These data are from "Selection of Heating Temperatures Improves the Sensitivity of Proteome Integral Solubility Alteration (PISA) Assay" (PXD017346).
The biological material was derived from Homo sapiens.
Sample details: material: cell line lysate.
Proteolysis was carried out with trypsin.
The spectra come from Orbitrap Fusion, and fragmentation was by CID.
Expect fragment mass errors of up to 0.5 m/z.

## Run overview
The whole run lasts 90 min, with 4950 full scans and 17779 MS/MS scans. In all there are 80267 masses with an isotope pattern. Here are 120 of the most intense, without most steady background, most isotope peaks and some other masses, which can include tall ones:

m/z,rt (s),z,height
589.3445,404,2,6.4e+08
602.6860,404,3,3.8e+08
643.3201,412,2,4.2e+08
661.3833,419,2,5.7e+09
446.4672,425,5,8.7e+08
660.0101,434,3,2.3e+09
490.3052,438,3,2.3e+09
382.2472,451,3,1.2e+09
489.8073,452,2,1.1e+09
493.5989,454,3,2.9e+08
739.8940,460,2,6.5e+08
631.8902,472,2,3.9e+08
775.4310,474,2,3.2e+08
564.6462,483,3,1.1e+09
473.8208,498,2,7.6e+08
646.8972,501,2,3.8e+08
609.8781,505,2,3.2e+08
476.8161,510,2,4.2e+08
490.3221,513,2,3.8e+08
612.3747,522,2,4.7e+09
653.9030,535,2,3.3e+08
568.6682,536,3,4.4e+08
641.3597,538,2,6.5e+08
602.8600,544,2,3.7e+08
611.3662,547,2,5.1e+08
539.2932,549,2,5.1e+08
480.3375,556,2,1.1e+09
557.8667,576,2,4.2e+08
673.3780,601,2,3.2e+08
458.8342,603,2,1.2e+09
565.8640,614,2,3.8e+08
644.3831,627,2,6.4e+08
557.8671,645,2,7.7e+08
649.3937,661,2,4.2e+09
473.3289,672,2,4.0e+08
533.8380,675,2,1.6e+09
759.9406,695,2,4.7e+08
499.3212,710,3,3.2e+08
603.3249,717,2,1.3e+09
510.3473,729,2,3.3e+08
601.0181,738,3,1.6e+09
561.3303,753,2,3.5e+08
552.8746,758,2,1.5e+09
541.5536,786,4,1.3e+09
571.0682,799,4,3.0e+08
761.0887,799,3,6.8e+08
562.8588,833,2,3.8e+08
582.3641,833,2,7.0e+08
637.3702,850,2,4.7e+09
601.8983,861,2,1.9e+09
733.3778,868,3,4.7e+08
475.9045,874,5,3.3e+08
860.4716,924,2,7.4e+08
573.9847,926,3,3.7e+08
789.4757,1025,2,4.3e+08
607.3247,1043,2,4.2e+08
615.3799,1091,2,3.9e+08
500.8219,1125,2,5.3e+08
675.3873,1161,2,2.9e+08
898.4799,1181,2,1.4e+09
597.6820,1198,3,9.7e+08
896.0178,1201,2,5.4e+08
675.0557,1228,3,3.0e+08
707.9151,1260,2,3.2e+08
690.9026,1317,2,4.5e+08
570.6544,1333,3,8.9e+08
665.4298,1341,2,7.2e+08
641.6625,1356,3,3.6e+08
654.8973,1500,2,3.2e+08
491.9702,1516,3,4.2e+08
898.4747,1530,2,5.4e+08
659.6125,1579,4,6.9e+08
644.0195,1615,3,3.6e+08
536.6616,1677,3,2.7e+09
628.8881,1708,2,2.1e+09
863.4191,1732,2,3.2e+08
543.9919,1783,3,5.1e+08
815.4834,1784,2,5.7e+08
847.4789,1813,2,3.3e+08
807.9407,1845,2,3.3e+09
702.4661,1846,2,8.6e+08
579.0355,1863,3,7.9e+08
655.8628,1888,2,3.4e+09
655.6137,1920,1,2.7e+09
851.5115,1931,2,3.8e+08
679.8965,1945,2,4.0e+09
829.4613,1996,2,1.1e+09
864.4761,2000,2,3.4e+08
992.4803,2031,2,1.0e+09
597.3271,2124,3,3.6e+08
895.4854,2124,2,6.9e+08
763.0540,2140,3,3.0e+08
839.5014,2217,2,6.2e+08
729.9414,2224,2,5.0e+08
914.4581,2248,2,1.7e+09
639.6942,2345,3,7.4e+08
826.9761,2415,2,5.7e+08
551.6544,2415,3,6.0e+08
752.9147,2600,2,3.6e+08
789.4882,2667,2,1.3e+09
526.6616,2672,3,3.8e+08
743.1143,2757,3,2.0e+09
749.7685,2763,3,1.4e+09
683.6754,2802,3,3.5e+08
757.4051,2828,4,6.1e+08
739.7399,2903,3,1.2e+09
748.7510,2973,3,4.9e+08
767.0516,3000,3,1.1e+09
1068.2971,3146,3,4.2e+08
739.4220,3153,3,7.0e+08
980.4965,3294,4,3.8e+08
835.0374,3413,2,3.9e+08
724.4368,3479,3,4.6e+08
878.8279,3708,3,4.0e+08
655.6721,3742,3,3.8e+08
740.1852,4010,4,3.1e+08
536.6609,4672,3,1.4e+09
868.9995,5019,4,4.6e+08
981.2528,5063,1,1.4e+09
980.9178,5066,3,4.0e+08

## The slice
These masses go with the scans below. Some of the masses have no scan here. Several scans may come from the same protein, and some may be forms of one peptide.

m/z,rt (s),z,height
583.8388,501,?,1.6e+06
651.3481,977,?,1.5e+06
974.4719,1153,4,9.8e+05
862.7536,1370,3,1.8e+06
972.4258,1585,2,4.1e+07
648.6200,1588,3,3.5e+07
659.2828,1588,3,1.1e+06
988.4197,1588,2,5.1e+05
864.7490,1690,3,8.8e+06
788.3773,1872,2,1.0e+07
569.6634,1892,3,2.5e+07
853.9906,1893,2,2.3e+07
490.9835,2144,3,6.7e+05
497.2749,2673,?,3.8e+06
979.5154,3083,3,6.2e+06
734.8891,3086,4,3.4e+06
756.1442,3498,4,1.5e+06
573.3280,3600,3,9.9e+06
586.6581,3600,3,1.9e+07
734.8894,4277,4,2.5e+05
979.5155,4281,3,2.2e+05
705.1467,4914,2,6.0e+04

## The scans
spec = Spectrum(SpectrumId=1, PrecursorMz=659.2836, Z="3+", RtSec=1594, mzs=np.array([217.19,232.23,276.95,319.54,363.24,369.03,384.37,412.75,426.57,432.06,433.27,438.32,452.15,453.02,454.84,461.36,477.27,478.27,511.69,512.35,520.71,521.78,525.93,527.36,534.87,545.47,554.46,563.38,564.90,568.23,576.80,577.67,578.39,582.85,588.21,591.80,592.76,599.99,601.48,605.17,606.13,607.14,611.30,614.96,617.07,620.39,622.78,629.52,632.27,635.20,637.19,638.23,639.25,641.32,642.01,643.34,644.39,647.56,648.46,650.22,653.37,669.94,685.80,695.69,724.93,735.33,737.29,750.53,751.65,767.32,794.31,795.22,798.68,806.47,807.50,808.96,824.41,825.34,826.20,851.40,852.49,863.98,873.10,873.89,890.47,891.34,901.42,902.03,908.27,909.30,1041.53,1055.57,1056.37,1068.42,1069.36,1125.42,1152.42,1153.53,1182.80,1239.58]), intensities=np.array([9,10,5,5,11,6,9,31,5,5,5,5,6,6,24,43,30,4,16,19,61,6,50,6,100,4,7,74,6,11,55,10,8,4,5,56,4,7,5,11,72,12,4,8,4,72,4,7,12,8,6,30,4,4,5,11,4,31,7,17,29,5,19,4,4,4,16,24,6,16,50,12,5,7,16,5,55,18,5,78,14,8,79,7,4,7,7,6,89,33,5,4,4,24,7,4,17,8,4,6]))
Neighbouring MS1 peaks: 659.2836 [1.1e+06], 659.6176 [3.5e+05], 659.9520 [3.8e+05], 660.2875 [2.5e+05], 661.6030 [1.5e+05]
First choice: (tmt)-M(ox)GGM(ox)EGPFGGGMENMGR
Posterior probability: 0.99
Annotated peaks:
ion	m/z
y(2)	232.23
y(3)	363.24
b(5) 2+	384.37
y(9) 2+	454.84
b(7) 2+	461.36
y(4)	477.27
y(4) isotope	478.27
b(8)-H2O 2+	525.93
b(8) 2+	534.87
b(9) 2+	563.38
y(11) 2+	576.80
y(5)-H2O	588.21
b(10) 2+	591.80
y(12) 2+	605.17
y(5)	606.13
y(5) isotope	607.14
b(11) 2+	620.39
b(4)	638.23
b(4) isotope	639.25
prec-H2O 3+	653.37
y(13) 2+	669.94
b(12) 2+	685.80
y(6)	737.29
b(13) 2+	750.53
b(5)	767.32
y(7)	794.31
y(7) isotope	795.22
b(14) 2+	807.50
b(6)	824.41
b(6) isotope	825.34
y(8)	851.40
y(8) isotope	852.49
b(15) 2+	873.10
b(16) 2+	901.42
y(9)	908.27
y(9) isotope	909.30
b(8)	1068.42
b(8) isotope	1069.36
b(9)	1125.42
y(11)	1152.42
y(11) isotope	1153.53
b(11)	1239.58

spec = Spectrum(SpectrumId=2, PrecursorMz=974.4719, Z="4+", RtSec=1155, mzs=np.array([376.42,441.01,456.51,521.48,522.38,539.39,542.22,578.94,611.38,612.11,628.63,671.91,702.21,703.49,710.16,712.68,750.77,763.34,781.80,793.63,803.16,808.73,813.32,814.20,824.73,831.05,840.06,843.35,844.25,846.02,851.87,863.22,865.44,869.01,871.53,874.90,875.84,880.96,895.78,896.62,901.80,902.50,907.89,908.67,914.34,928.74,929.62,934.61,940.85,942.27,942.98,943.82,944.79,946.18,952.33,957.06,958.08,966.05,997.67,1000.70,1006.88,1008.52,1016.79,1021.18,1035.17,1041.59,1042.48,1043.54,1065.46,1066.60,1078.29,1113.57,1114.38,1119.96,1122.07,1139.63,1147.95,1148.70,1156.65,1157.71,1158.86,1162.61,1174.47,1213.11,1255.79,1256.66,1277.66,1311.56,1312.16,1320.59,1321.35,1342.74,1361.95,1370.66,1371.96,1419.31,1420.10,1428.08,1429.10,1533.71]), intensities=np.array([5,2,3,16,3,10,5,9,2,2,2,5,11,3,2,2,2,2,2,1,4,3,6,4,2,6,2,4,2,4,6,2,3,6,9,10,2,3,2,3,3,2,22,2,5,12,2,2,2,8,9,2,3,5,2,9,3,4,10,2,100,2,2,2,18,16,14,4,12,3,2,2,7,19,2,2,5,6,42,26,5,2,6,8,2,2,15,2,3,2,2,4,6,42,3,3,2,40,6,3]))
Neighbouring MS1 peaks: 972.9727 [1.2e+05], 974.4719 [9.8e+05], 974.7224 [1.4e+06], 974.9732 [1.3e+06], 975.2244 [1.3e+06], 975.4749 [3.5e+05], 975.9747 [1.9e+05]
First choice: (tmt)-QLSQATAAATN(deam)HTTDNGVGPEEESVDPNQYYK(tmt)
Posterior probability: 0.65
Competing matches: (tmt)-QLSQATAAATNHTTDN(deam)GVGPEEESVDPNQYYK(tmt) 0.20; (tmt)-Q(deam)LSQATAAATNHTTDNGVGPEEESVDPNQYYK(tmt) 0.05
Annotated peaks (top candidate):
ion	m/z
y(1)	376.42
y(6) 2+ or y(2)-H2O	521.48
y(2)	539.39
y(7) 2+	578.94
y(3)	702.21
b(15) 2+	871.53
b(16) 2+	928.74
b(17) 2+	957.06
b(18)-H2O 2+	997.67
b(8)	1000.70
b(18) 2+	1006.88
b(19) 2+	1035.17
y(6)	1041.59
y(7)	1156.65
y(7) isotope	1157.71
y(8)	1255.79
y(8) isotope	1256.66
y(9)	1342.74
b(26) 2+	1428.08

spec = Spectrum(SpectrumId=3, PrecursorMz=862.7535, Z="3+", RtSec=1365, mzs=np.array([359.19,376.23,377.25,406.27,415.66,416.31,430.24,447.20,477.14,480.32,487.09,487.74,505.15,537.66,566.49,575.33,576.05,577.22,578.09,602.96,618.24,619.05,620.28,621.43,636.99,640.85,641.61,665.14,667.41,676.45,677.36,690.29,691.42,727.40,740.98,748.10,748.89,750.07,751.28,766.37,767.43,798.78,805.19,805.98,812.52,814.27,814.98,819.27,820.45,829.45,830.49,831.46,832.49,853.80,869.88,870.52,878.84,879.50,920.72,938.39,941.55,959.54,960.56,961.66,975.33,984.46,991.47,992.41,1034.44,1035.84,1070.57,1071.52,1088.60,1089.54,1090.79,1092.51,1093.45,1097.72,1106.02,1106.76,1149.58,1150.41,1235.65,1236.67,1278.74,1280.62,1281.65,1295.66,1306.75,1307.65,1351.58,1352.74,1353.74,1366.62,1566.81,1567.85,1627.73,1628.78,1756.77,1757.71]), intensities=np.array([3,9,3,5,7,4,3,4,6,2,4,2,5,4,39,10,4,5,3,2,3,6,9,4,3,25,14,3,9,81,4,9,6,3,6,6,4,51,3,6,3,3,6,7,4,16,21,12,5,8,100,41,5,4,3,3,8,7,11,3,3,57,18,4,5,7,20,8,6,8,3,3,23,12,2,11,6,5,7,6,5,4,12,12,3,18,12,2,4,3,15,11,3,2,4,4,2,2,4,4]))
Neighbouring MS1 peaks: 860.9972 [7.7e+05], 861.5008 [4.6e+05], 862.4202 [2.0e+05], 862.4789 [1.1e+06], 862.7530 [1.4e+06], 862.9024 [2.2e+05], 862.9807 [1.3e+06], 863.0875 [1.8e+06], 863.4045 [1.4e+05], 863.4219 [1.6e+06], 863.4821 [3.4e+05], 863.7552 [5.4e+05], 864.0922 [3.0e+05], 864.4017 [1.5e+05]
First choice: (tmt)-M(ox)NAQETATGMAFEEPIDEK(tmt)
Posterior probability: 0.99
Annotated peaks:
ion	m/z
y(1)	376.23
y(6) 2+	480.32
b(9)-H2O 2+	566.49
b(9) 2+	575.33
y(3)	620.28
y(3) isotope	621.43
b(10) 2+	640.85
b(11)-H2O 2+	667.41
b(11) 2+	676.45
b(4)	690.29
y(11) 2+	748.10
b(12) 2+	750.07
y(5)-H2O	812.52
b(13) 2+	814.27
b(5)	819.27
b(5) isotope	820.45
y(5)	830.49
y(5) isotope	831.46
b(14) 2+	878.84
y(6)-H2O	941.55
y(6)	959.54
y(6) isotope	960.56
b(7)	991.47
b(7) isotope	992.41
y(7)-H2O	1070.57
y(7)	1088.60
y(7) isotope	1089.54
b(8)	1092.51
b(8) isotope	1093.45
b(9)	1149.58
b(9) isotope	1150.41
y(8)	1235.65
y(8) isotope	1236.67
b(10)	1280.62
b(10) isotope	1281.65
y(9)	1306.75
y(9) isotope	1307.65
b(11)	1351.58
b(11) isotope	1352.74
b(13)	1627.73
b(13) isotope	1628.78
b(14)	1756.77
b(14) isotope	1757.71

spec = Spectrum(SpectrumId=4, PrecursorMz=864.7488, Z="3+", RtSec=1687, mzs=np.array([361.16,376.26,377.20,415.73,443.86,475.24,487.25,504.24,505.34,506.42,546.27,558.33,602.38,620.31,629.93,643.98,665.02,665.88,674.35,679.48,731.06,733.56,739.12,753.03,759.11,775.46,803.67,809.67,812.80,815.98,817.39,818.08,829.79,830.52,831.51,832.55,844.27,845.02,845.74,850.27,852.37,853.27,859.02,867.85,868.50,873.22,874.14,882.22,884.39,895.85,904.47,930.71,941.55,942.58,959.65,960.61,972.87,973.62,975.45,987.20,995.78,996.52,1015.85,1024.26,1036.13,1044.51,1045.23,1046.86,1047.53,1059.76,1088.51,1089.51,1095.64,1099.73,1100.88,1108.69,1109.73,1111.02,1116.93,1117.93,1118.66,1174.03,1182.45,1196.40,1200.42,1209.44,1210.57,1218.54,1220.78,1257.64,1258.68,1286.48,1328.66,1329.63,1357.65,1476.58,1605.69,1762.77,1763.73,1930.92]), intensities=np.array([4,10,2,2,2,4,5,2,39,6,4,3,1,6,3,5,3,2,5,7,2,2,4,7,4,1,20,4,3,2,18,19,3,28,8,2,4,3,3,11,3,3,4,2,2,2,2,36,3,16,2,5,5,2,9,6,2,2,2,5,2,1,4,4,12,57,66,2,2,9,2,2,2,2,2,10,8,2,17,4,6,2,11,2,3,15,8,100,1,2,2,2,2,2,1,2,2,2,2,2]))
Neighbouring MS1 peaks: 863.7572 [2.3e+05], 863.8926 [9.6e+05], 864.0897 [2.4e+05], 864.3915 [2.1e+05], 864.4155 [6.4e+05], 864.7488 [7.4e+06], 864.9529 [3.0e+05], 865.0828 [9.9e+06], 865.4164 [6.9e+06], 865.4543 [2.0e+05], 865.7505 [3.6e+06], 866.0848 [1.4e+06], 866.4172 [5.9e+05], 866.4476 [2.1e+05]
Against scan 3, the neutral mass is about 5.99 Da heavier. Recurring here: scan 3's y(1), y(3), y(5) and y(6). Moved by the same mass, divided by the ion's charge: that scan's b(13) 2+ to 817.39, b(14) to 1762.77, b(14) 2+ to 882.22.
First choice: (tmt)-MNAQETATGMAFEEPIDEK(tmt) + a sodium ion in place of a proton (+21.982 Da) (site open)
Posterior probability: 0.90
Annotated peaks:
ion	m/z
b(1)	361.16
y(1)	376.26
y(1) isotope	377.20
b(2)	475.24
y(2)-H2O	487.25
y(2)	505.34
y(2) isotope	506.42
b(3)	546.27
b(9)-H2O 2+	558.33
y(3)	620.31
y(9) 2+	665.02
b(4)	674.35
y(11) 2+	759.11
y(12) 2+	809.67
b(13) 2+	817.39
y(5)	830.52
y(5) isotope	831.51
y(13) 2+	845.02
b(14) 2+	882.22
y(14) 2+	895.85
b(6)	904.47
y(6)-H2O	941.55
y(6)	959.65
y(6) isotope	960.61
b(16) 2+	987.20
y(16) 2+	1024.26
b(17) 2+	1044.51
y(17) 2+	1059.76
y(18) 2+	1116.93
y(8)	1257.64
y(8) isotope	1258.68
y(9)	1328.66
y(9) isotope	1329.63
b(14)	1762.77
b(14) isotope	1763.73

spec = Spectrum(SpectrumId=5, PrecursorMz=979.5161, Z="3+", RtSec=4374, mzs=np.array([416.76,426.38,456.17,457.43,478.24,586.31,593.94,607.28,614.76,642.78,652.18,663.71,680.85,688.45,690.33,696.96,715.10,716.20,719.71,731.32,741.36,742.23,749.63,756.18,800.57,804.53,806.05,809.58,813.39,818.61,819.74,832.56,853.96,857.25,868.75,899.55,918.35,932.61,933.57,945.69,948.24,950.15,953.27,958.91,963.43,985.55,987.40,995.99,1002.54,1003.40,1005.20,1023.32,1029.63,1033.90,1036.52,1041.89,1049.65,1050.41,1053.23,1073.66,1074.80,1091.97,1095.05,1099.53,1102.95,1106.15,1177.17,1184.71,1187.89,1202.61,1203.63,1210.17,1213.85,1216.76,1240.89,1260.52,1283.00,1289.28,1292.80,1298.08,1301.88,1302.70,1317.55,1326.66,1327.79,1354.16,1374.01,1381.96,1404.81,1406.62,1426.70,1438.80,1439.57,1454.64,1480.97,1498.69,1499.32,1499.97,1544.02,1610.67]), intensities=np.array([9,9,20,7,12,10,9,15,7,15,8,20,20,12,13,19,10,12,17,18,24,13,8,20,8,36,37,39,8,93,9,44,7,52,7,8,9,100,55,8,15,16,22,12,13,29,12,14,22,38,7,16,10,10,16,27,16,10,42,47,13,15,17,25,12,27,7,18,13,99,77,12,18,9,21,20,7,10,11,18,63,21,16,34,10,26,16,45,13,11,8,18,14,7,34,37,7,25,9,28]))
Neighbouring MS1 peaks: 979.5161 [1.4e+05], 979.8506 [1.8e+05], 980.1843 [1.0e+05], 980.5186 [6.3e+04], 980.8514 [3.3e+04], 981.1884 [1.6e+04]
First choice: (tmt)-ILWVDENNLTAHVEAGITGQELER
Posterior probability: 0.99
Annotated peaks:
ion	m/z
y(7) 2+	416.76
b(2)	456.17
y(6)	731.32
b(4)	741.36
b(4) isotope	742.23
y(15) 2+	806.05
b(12)-H2O 2+	809.58
b(12) 2+	818.61
y(7)	832.56
b(14) 2+	932.61
y(8)	945.69
b(6)	985.55
y(9)	1002.54
b(17) 2+	1053.23
y(10)	1073.66
y(10) isotope	1074.80
b(7)	1099.53
y(11)	1202.61
y(11) isotope	1203.63
b(21) 2+	1260.52
y(23) 2+	1298.08
y(12)	1301.88
y(12) isotope	1302.70
b(22) 2+	1317.55
b(9)	1326.66
b(9) isotope	1327.79
b(23) 2+	1381.96
y(13)	1438.80
b(11)	1498.69
y(15)	1610.67

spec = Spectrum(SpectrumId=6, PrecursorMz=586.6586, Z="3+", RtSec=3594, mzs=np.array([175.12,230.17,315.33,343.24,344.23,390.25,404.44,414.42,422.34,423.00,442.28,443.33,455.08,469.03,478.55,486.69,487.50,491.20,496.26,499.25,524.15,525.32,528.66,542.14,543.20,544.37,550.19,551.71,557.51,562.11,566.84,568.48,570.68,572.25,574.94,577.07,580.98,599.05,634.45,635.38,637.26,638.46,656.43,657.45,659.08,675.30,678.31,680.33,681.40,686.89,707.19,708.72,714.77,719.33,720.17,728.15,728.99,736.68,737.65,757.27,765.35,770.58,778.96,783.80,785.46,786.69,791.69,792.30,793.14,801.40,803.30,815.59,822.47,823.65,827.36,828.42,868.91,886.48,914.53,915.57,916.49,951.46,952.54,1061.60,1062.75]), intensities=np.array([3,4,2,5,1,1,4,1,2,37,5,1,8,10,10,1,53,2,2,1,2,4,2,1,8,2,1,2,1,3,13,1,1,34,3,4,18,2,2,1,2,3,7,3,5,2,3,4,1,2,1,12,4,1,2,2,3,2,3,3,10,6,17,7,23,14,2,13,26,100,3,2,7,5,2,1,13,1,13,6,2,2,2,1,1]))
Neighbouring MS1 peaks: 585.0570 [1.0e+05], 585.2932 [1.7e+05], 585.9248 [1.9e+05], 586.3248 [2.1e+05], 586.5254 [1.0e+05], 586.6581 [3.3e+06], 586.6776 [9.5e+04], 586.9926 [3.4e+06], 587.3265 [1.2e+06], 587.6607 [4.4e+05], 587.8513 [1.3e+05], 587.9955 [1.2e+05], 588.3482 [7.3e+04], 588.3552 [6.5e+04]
First choice: (tmt)-LVTLEEFLASTQR with a sodium ion in place of a proton (+21.982 Da) (unlocalised)
Posterior probability: 0.90
Annotated peaks:
ion	m/z
y(1)	175.12
b(1)	343.24
b(2)	442.28
b(2) isotope	443.33
b(6) 2+	469.03
y(8)-H2O 2+ or y(8)-NH3 2+	478.55
y(8) 2+	487.50
b(3)-H2O	525.32
y(9) 2+	551.71
prec-H2O 3+	580.98
b(4)-H2O	638.46
b(4)	656.43
b(4) isotope	657.45
y(11) 2+	659.08
y(6)	675.30
y(12) 2+	708.72
b(5)	785.46
b(12) 2+	792.30
y(7)	822.47

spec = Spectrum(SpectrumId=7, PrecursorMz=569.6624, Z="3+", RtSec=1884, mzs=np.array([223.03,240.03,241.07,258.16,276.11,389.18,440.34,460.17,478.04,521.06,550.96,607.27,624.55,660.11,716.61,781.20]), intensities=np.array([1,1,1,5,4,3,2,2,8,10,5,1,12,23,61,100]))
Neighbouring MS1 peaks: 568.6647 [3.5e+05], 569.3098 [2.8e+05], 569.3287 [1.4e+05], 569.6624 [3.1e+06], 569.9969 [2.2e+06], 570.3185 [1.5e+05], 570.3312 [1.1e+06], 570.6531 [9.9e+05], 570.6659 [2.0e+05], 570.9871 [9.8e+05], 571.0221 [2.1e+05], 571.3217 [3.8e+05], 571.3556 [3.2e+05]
First choice: (tmt)-VGK(tmt)DELFALEQ
Posterior probability: 0.99
Annotated peaks:
ion	m/z
y(2)-H2O	258.16
y(2)	276.11
y(3)	389.18
y(4)	460.17
b(6) 2+	550.96
y(5)	607.27
b(7) 2+	624.55
b(8) 2+	660.11
b(9) 2+	716.61
b(10) 2+	781.20

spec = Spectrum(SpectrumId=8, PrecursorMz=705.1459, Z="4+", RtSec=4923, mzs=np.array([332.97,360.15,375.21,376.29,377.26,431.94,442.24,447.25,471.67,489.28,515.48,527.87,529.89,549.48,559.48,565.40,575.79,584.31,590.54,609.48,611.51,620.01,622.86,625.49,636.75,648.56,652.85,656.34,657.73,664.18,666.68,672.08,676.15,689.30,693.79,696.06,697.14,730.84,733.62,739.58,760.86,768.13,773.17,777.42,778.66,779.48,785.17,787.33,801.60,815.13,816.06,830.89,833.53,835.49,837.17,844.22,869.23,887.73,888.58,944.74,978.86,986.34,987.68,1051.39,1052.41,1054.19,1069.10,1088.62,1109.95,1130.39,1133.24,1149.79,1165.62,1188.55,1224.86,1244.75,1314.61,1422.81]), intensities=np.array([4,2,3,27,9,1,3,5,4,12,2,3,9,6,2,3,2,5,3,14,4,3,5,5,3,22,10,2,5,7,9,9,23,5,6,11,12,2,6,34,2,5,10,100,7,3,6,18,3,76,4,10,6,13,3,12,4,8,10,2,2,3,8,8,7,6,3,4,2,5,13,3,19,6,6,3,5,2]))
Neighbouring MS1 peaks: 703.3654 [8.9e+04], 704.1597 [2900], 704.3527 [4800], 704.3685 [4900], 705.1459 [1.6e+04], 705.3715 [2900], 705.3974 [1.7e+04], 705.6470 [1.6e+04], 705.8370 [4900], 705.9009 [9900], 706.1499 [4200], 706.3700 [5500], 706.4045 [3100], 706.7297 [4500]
First choice: no confident match

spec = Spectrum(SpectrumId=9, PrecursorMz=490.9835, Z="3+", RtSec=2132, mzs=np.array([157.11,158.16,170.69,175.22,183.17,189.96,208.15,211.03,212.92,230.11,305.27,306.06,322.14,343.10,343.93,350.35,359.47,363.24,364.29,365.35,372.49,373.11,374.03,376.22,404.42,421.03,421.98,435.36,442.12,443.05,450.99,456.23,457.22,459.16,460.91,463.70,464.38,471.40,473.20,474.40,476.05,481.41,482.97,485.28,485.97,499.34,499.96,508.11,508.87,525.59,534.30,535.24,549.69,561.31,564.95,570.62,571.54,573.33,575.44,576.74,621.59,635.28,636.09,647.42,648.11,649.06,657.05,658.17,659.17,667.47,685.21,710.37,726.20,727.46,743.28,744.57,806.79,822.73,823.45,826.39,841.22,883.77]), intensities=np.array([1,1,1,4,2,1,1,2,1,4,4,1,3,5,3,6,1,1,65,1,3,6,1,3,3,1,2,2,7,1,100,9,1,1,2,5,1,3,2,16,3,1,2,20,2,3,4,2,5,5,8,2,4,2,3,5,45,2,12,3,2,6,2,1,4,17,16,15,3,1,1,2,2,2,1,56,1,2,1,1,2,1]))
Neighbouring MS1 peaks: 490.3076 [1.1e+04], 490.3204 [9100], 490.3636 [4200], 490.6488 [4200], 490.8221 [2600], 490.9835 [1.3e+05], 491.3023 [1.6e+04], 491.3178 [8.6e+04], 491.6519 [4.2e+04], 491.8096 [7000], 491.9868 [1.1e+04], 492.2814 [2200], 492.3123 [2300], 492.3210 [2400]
First choice: (tmt)-LIN(deam)RPIIVFR
Posterior probability: 0.99
Annotated peaks:
ion	m/z
y(1)	175.22
y(2)-NH3	305.27
y(2)	322.14
b(4) 2+	364.29
y(7) 2+	450.99
b(2)	456.23
b(2) isotope	457.22
prec-H2O 3+	485.28
y(4)	534.30
y(4) isotope	535.24
y(9) 2+	564.95
b(3)	571.54
b(8) 2+	575.44
b(9) 2+	649.06
y(6)	744.57

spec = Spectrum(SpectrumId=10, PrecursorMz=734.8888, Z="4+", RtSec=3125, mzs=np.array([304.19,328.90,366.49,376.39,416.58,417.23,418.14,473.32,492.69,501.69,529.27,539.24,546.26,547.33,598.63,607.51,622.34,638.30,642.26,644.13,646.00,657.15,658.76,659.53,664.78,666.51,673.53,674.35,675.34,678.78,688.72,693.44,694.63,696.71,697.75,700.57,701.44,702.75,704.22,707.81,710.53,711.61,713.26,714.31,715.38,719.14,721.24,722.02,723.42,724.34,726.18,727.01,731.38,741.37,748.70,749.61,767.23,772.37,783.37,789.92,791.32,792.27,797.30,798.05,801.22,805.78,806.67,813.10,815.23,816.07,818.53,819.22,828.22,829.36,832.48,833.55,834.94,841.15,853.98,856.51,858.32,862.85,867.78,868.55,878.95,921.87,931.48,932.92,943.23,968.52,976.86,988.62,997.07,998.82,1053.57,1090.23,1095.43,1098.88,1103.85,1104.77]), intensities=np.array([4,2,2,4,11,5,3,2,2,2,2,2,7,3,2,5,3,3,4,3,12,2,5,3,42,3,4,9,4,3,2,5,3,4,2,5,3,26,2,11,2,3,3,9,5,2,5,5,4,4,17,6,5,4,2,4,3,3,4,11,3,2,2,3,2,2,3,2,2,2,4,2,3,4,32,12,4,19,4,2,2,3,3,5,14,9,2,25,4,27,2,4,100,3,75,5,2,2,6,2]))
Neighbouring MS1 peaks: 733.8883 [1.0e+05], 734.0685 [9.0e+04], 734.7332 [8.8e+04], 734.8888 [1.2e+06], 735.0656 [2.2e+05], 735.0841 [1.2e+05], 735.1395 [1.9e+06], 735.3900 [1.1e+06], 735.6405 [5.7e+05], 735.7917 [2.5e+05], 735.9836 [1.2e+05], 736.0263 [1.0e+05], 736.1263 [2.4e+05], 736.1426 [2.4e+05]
Same neutral mass as scan 5, in a different charge state, but 21 min earlier. The peaks in common include that scan's b(14) 2+, y(6), y(7) and y(7) 2+.
First choice: (tmt)-ILWVDENNLTAHVEAGITGQELER
Posterior probability: 0.99
Annotated peaks:
ion	m/z
y(2)	304.19
y(7) 2+	416.58
y(3)	417.23
y(4)	546.26
y(4) isotope	547.33
y(5)	674.35
y(5) isotope	675.34
y(6)-NH3	714.31
y(6)-NH3 isotope	715.38
y(6)	731.38
y(7)	832.48
y(7) isotope	833.55
b(5)	856.51
b(14) 2+	932.92

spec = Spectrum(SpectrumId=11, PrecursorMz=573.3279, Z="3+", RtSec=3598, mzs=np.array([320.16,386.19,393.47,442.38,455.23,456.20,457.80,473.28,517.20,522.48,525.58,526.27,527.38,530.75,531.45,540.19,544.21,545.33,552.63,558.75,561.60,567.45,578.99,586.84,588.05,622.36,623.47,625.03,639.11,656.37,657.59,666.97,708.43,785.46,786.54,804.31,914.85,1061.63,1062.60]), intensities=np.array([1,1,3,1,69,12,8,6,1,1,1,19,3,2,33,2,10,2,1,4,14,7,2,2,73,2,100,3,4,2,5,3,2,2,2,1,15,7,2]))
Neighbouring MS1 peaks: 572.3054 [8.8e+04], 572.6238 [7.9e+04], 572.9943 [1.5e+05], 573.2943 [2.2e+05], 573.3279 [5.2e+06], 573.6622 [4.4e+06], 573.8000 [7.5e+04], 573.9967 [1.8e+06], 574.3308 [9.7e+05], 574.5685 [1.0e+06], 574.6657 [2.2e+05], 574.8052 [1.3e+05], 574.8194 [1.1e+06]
First choice: (tmt)-LVTLEEFLAST(-h2o)QR
Posterior probability: 0.85
Competing matches: something unlisted 0.15
Annotated peaks:
ion	m/z
y(4)-H2O	455.23
y(4)-H2O isotope	456.20
b(6) 2+	457.80
y(4)	473.28
y(5)-H2O	526.27
b(7) 2+	531.45
y(5)	544.21
y(5) isotope	545.33
prec-H2O 3+	567.45
b(8)-H2O 2+	578.99
b(8) 2+	588.05
b(9) 2+	623.47
y(11) 2+	639.11
y(6)	657.59
b(10) 2+	666.97
b(5)	785.46
b(6)	914.85
b(7)	1061.63

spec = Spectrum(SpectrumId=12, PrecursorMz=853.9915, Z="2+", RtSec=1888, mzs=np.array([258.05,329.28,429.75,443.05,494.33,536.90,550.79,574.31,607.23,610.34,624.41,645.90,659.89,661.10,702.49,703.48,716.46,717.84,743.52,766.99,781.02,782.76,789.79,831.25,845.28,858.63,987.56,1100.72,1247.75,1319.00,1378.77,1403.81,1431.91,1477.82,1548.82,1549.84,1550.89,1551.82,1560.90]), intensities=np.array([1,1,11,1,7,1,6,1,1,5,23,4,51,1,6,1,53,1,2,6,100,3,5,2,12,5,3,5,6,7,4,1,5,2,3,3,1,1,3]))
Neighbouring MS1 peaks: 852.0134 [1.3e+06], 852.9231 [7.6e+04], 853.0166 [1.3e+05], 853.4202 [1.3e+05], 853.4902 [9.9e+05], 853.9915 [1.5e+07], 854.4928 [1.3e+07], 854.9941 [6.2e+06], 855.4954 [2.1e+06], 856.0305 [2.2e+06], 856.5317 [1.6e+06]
Same neutral mass as scan 7, at another charge and at about the same time. Shared peaks include scan 7's b(6) 2+, b(7) 2+, b(8) 2+, b(9) 2+ and b(10) 2+.
First choice: (tmt)-VGK(tmt)DELFALEQ
Posterior probability: 0.99
Annotated peaks:
ion	m/z
b(1)	329.28
b(5) 2+	494.33
b(6) 2+	550.79
b(7) 2+	624.41
b(8) 2+	659.89
y(6)-H2O	702.49
b(9) 2+	716.46
b(3)	743.52
b(10) 2+	781.02
prec-H2O 2+	845.28
b(4)	858.63
b(5)	987.56
b(6)	1100.72
b(7)	1247.75
b(8)	1319.00
y(10)	1378.77
b(9)	1431.91
b(10)	1560.90

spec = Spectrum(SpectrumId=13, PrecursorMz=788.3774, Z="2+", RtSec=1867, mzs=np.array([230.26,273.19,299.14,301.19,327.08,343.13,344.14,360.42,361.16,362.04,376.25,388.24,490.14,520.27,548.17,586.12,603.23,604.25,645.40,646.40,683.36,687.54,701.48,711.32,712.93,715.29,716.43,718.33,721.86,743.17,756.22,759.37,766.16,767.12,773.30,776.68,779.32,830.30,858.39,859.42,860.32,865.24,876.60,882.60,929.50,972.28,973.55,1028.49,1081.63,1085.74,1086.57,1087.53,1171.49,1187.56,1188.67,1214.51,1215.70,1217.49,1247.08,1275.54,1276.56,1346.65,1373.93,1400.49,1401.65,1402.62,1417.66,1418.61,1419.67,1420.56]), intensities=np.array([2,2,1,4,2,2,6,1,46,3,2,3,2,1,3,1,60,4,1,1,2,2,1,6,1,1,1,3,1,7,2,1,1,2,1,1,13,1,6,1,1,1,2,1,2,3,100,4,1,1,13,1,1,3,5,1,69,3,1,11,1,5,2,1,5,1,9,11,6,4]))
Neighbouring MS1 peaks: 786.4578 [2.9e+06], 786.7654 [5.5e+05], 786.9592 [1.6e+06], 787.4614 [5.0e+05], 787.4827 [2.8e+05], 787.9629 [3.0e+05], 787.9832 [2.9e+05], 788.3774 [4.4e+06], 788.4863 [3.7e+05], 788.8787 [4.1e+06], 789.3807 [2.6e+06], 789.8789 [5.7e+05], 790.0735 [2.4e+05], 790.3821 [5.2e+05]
First choice: (tmt)-ASC(cam)YFDIEWR
Posterior probability: 0.99
Annotated peaks:
ion	m/z
b(1)	301.19
y(2)-NH3	344.14
y(2)	361.16
y(2) isotope	362.04
b(2)	388.24
b(3)	548.17
y(4)	603.23
y(4) isotope	604.25
b(4)	711.32
y(5)	718.33
prec-H2O 2+	779.32
b(5)	858.39
b(5) isotope	859.42
b(6)	973.55
y(7)	1028.49
b(7)	1086.57
b(7) isotope	1087.53
a(8)	1187.56
b(8)	1215.70
y(9)	1275.54
y(9) isotope	1276.56
b(9)	1401.65
b(9) isotope	1402.62

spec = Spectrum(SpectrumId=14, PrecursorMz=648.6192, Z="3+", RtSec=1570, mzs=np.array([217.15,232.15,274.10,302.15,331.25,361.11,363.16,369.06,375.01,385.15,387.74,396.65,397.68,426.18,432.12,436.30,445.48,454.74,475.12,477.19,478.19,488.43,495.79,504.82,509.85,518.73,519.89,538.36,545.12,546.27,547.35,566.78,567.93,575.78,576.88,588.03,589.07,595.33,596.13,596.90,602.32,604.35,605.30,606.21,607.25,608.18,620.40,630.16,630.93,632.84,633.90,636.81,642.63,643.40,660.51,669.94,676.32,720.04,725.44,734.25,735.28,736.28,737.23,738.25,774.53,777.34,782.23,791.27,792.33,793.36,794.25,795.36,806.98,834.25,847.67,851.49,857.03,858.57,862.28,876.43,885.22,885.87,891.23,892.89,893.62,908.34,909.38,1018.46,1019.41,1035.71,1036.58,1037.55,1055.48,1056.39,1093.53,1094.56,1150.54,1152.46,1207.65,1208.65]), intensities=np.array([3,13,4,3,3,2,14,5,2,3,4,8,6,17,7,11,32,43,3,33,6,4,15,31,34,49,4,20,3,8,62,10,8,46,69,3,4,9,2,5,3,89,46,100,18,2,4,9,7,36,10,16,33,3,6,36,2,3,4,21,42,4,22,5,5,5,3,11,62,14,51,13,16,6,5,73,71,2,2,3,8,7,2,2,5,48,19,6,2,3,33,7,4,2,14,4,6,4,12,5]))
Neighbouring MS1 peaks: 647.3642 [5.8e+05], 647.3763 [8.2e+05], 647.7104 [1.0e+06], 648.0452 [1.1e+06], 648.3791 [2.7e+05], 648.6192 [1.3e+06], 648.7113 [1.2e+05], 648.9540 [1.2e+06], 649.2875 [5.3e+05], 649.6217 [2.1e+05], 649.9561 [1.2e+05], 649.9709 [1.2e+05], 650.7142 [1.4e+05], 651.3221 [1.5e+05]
Compared with scan 1, the neutral mass is about 31.99 Da lighter. Shared peaks include scan 1's y(3), y(4), y(6), y(7), y(9), y(9) 2+, y(11) and y(11) 2+. Moved by the same mass, divided by the ion's charge: scan 1's b(8) to 1036.58, b(8) 2+ to 518.73, b(9) to 1093.53, b(9) 2+ to 547.35, b(10) 2+ to 575.78.
First choice: (tmt)-MGGMEGPFGGGMENMGR
Posterior probability: 0.99
Annotated peaks:
ion	m/z
y(2)	232.15
b(1)	361.11
y(3)	363.16
y(8) 2+	426.18
y(9) 2+	454.74
b(3)	475.12
y(4)	477.19
y(4) isotope	478.19
b(8)-H2O 2+	509.85
b(8) 2+	518.73
b(9)-H2O 2+	538.36
b(9) 2+	547.35
b(10)-H2O 2+	566.78
b(10) 2+	575.78
y(11) 2+	576.88
b(11)-H2O 2+	595.33
b(11) 2+	604.35
y(5) or b(4)	606.21
prec-H2O 3+	642.63
y(13) 2+ or b(12) 2+	669.94
b(13) 2+	734.25
b(5) or y(14) 2+	735.28
y(6)	737.23
y(6) isotope	738.25
b(14) 2+	791.27
b(6) or y(16) 2+	792.33
y(7)	794.25
y(7) isotope	795.36
b(15) 2+	857.03
y(9)	908.34
y(9) isotope	909.38
b(8)-H2O	1018.46
b(8)-H2O isotope	1019.41
b(8)	1036.58
b(8) isotope	1037.55
y(10)	1055.48
y(10) isotope	1056.39
b(9)	1093.53
b(9) isotope	1094.56
b(10)	1150.54
y(11)	1152.46

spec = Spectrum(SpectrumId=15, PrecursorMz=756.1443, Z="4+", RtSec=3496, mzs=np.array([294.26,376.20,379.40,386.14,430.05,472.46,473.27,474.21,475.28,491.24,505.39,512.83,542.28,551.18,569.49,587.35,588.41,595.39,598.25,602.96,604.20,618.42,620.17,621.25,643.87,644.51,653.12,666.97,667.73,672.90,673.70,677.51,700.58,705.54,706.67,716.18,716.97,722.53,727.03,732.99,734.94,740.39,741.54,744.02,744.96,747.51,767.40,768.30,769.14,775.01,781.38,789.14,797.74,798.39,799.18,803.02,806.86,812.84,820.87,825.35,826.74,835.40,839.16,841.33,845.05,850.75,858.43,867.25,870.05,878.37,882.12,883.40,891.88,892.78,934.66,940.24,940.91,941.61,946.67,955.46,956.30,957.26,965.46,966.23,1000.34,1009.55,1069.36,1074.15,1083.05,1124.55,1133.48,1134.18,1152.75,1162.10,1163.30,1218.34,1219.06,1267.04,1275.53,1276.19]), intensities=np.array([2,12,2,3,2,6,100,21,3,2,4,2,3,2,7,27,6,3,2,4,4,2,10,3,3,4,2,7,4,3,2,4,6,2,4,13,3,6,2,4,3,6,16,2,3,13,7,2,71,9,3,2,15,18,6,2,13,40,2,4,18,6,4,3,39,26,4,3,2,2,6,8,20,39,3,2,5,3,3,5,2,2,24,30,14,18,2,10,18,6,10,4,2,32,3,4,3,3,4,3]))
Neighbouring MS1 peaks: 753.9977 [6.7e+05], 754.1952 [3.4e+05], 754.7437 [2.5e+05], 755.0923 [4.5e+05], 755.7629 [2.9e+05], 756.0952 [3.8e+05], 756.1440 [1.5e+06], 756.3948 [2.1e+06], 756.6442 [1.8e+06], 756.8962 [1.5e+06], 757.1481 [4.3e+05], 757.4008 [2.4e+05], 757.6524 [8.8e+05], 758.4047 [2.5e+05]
First choice: (tmt)-TPGTWN(deam)HITDQIGMFSFTGLNPK(tmt)
Posterior probability: 0.85
Competing matches: something unlisted 0.15
Annotated peaks:
ion	m/z
y(1)	376.20
y(2)	473.27
y(2) isotope	474.21
y(3)	587.35
y(3) isotope	588.41
b(9) 2+ or y(9) 2+	620.17
b(11) 2+	741.54
b(12) 2+	798.39
y(19) 3+	812.84
b(13) 2+ or y(13)-NH3 2+	826.74
y(6)	858.43
b(14) 2+	891.88
y(14) 2+	892.78
b(15) 2+	965.46
b(16)-H2O 2+ or b(16)-NH3 2+	1000.34
b(18) 2+	1133.48

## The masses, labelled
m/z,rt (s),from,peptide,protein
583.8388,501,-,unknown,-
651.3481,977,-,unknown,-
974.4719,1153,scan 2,(tmt)-QLSQATAAATN(deam)HTTDNGVGPEEESVDPNQYYK(tmt) (site uncertain),KARS1
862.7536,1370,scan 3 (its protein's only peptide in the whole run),(tmt)-M(ox)NAQETATGMAFEEPIDEK(tmt),HTATSF1 (rests on one peptide)
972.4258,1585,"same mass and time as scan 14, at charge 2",(tmt)-MGGMEGPFGGGMENMGR,HNRNPM
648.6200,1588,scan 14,(tmt)-MGGMEGPFGGGMENMGR,HNRNPM
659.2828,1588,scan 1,(tmt)-M(ox)GGM(ox)EGPFGGGMENMGR,HNRNPM
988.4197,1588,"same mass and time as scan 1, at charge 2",(tmt)-M(ox)GGM(ox)EGPFGGGMENMGR,HNRNPM
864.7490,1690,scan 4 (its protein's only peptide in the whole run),(tmt)-MNAQETATGMAFEEPIDEK(tmt) + a sodium ion in place of a proton (+21.982 Da) (site open),HTATSF1 (rests on one peptide)
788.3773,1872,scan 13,(tmt)-ASC(cam)YFDIEWR,FSCN1
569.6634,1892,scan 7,(tmt)-VGK(tmt)DELFALEQ,FSCN1
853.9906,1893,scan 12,(tmt)-VGK(tmt)DELFALEQ,FSCN1
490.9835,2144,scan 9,(tmt)-LIN(deam)RPIIVFR,FSCN1
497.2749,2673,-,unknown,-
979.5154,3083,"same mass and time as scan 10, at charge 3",(tmt)-ILWVDENNLTAHVEAGITGQELER,AGPS
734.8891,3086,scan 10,(tmt)-ILWVDENNLTAHVEAGITGQELER,AGPS
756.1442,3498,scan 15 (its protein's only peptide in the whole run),(tmt)-TPGTWN(deam)HITDQIGMFSFTGLNPK(tmt),GOT1 (rests on one peptide)
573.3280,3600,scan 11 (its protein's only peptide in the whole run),(tmt)-LVTLEEFLAST(-h2o)QR,NUCB1 (rests on one peptide)
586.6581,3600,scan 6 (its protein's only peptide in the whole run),(tmt)-LVTLEEFLASTQR + a sodium ion in place of a proton (+21.982 Da) (site open),NUCB1 (rests on one peptide)
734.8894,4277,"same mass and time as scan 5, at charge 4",(tmt)-ILWVDENNLTAHVEAGITGQELER,AGPS
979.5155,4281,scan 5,(tmt)-ILWVDENNLTAHVEAGITGQELER,AGPS
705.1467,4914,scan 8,unknown,-

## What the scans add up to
- Scans 7, 9, 12 and 13: 3 peptides of Fascin (FSCN1, Q16658). These scans cover residues 248-258, 332-341 and 380-389 of its 493 residues.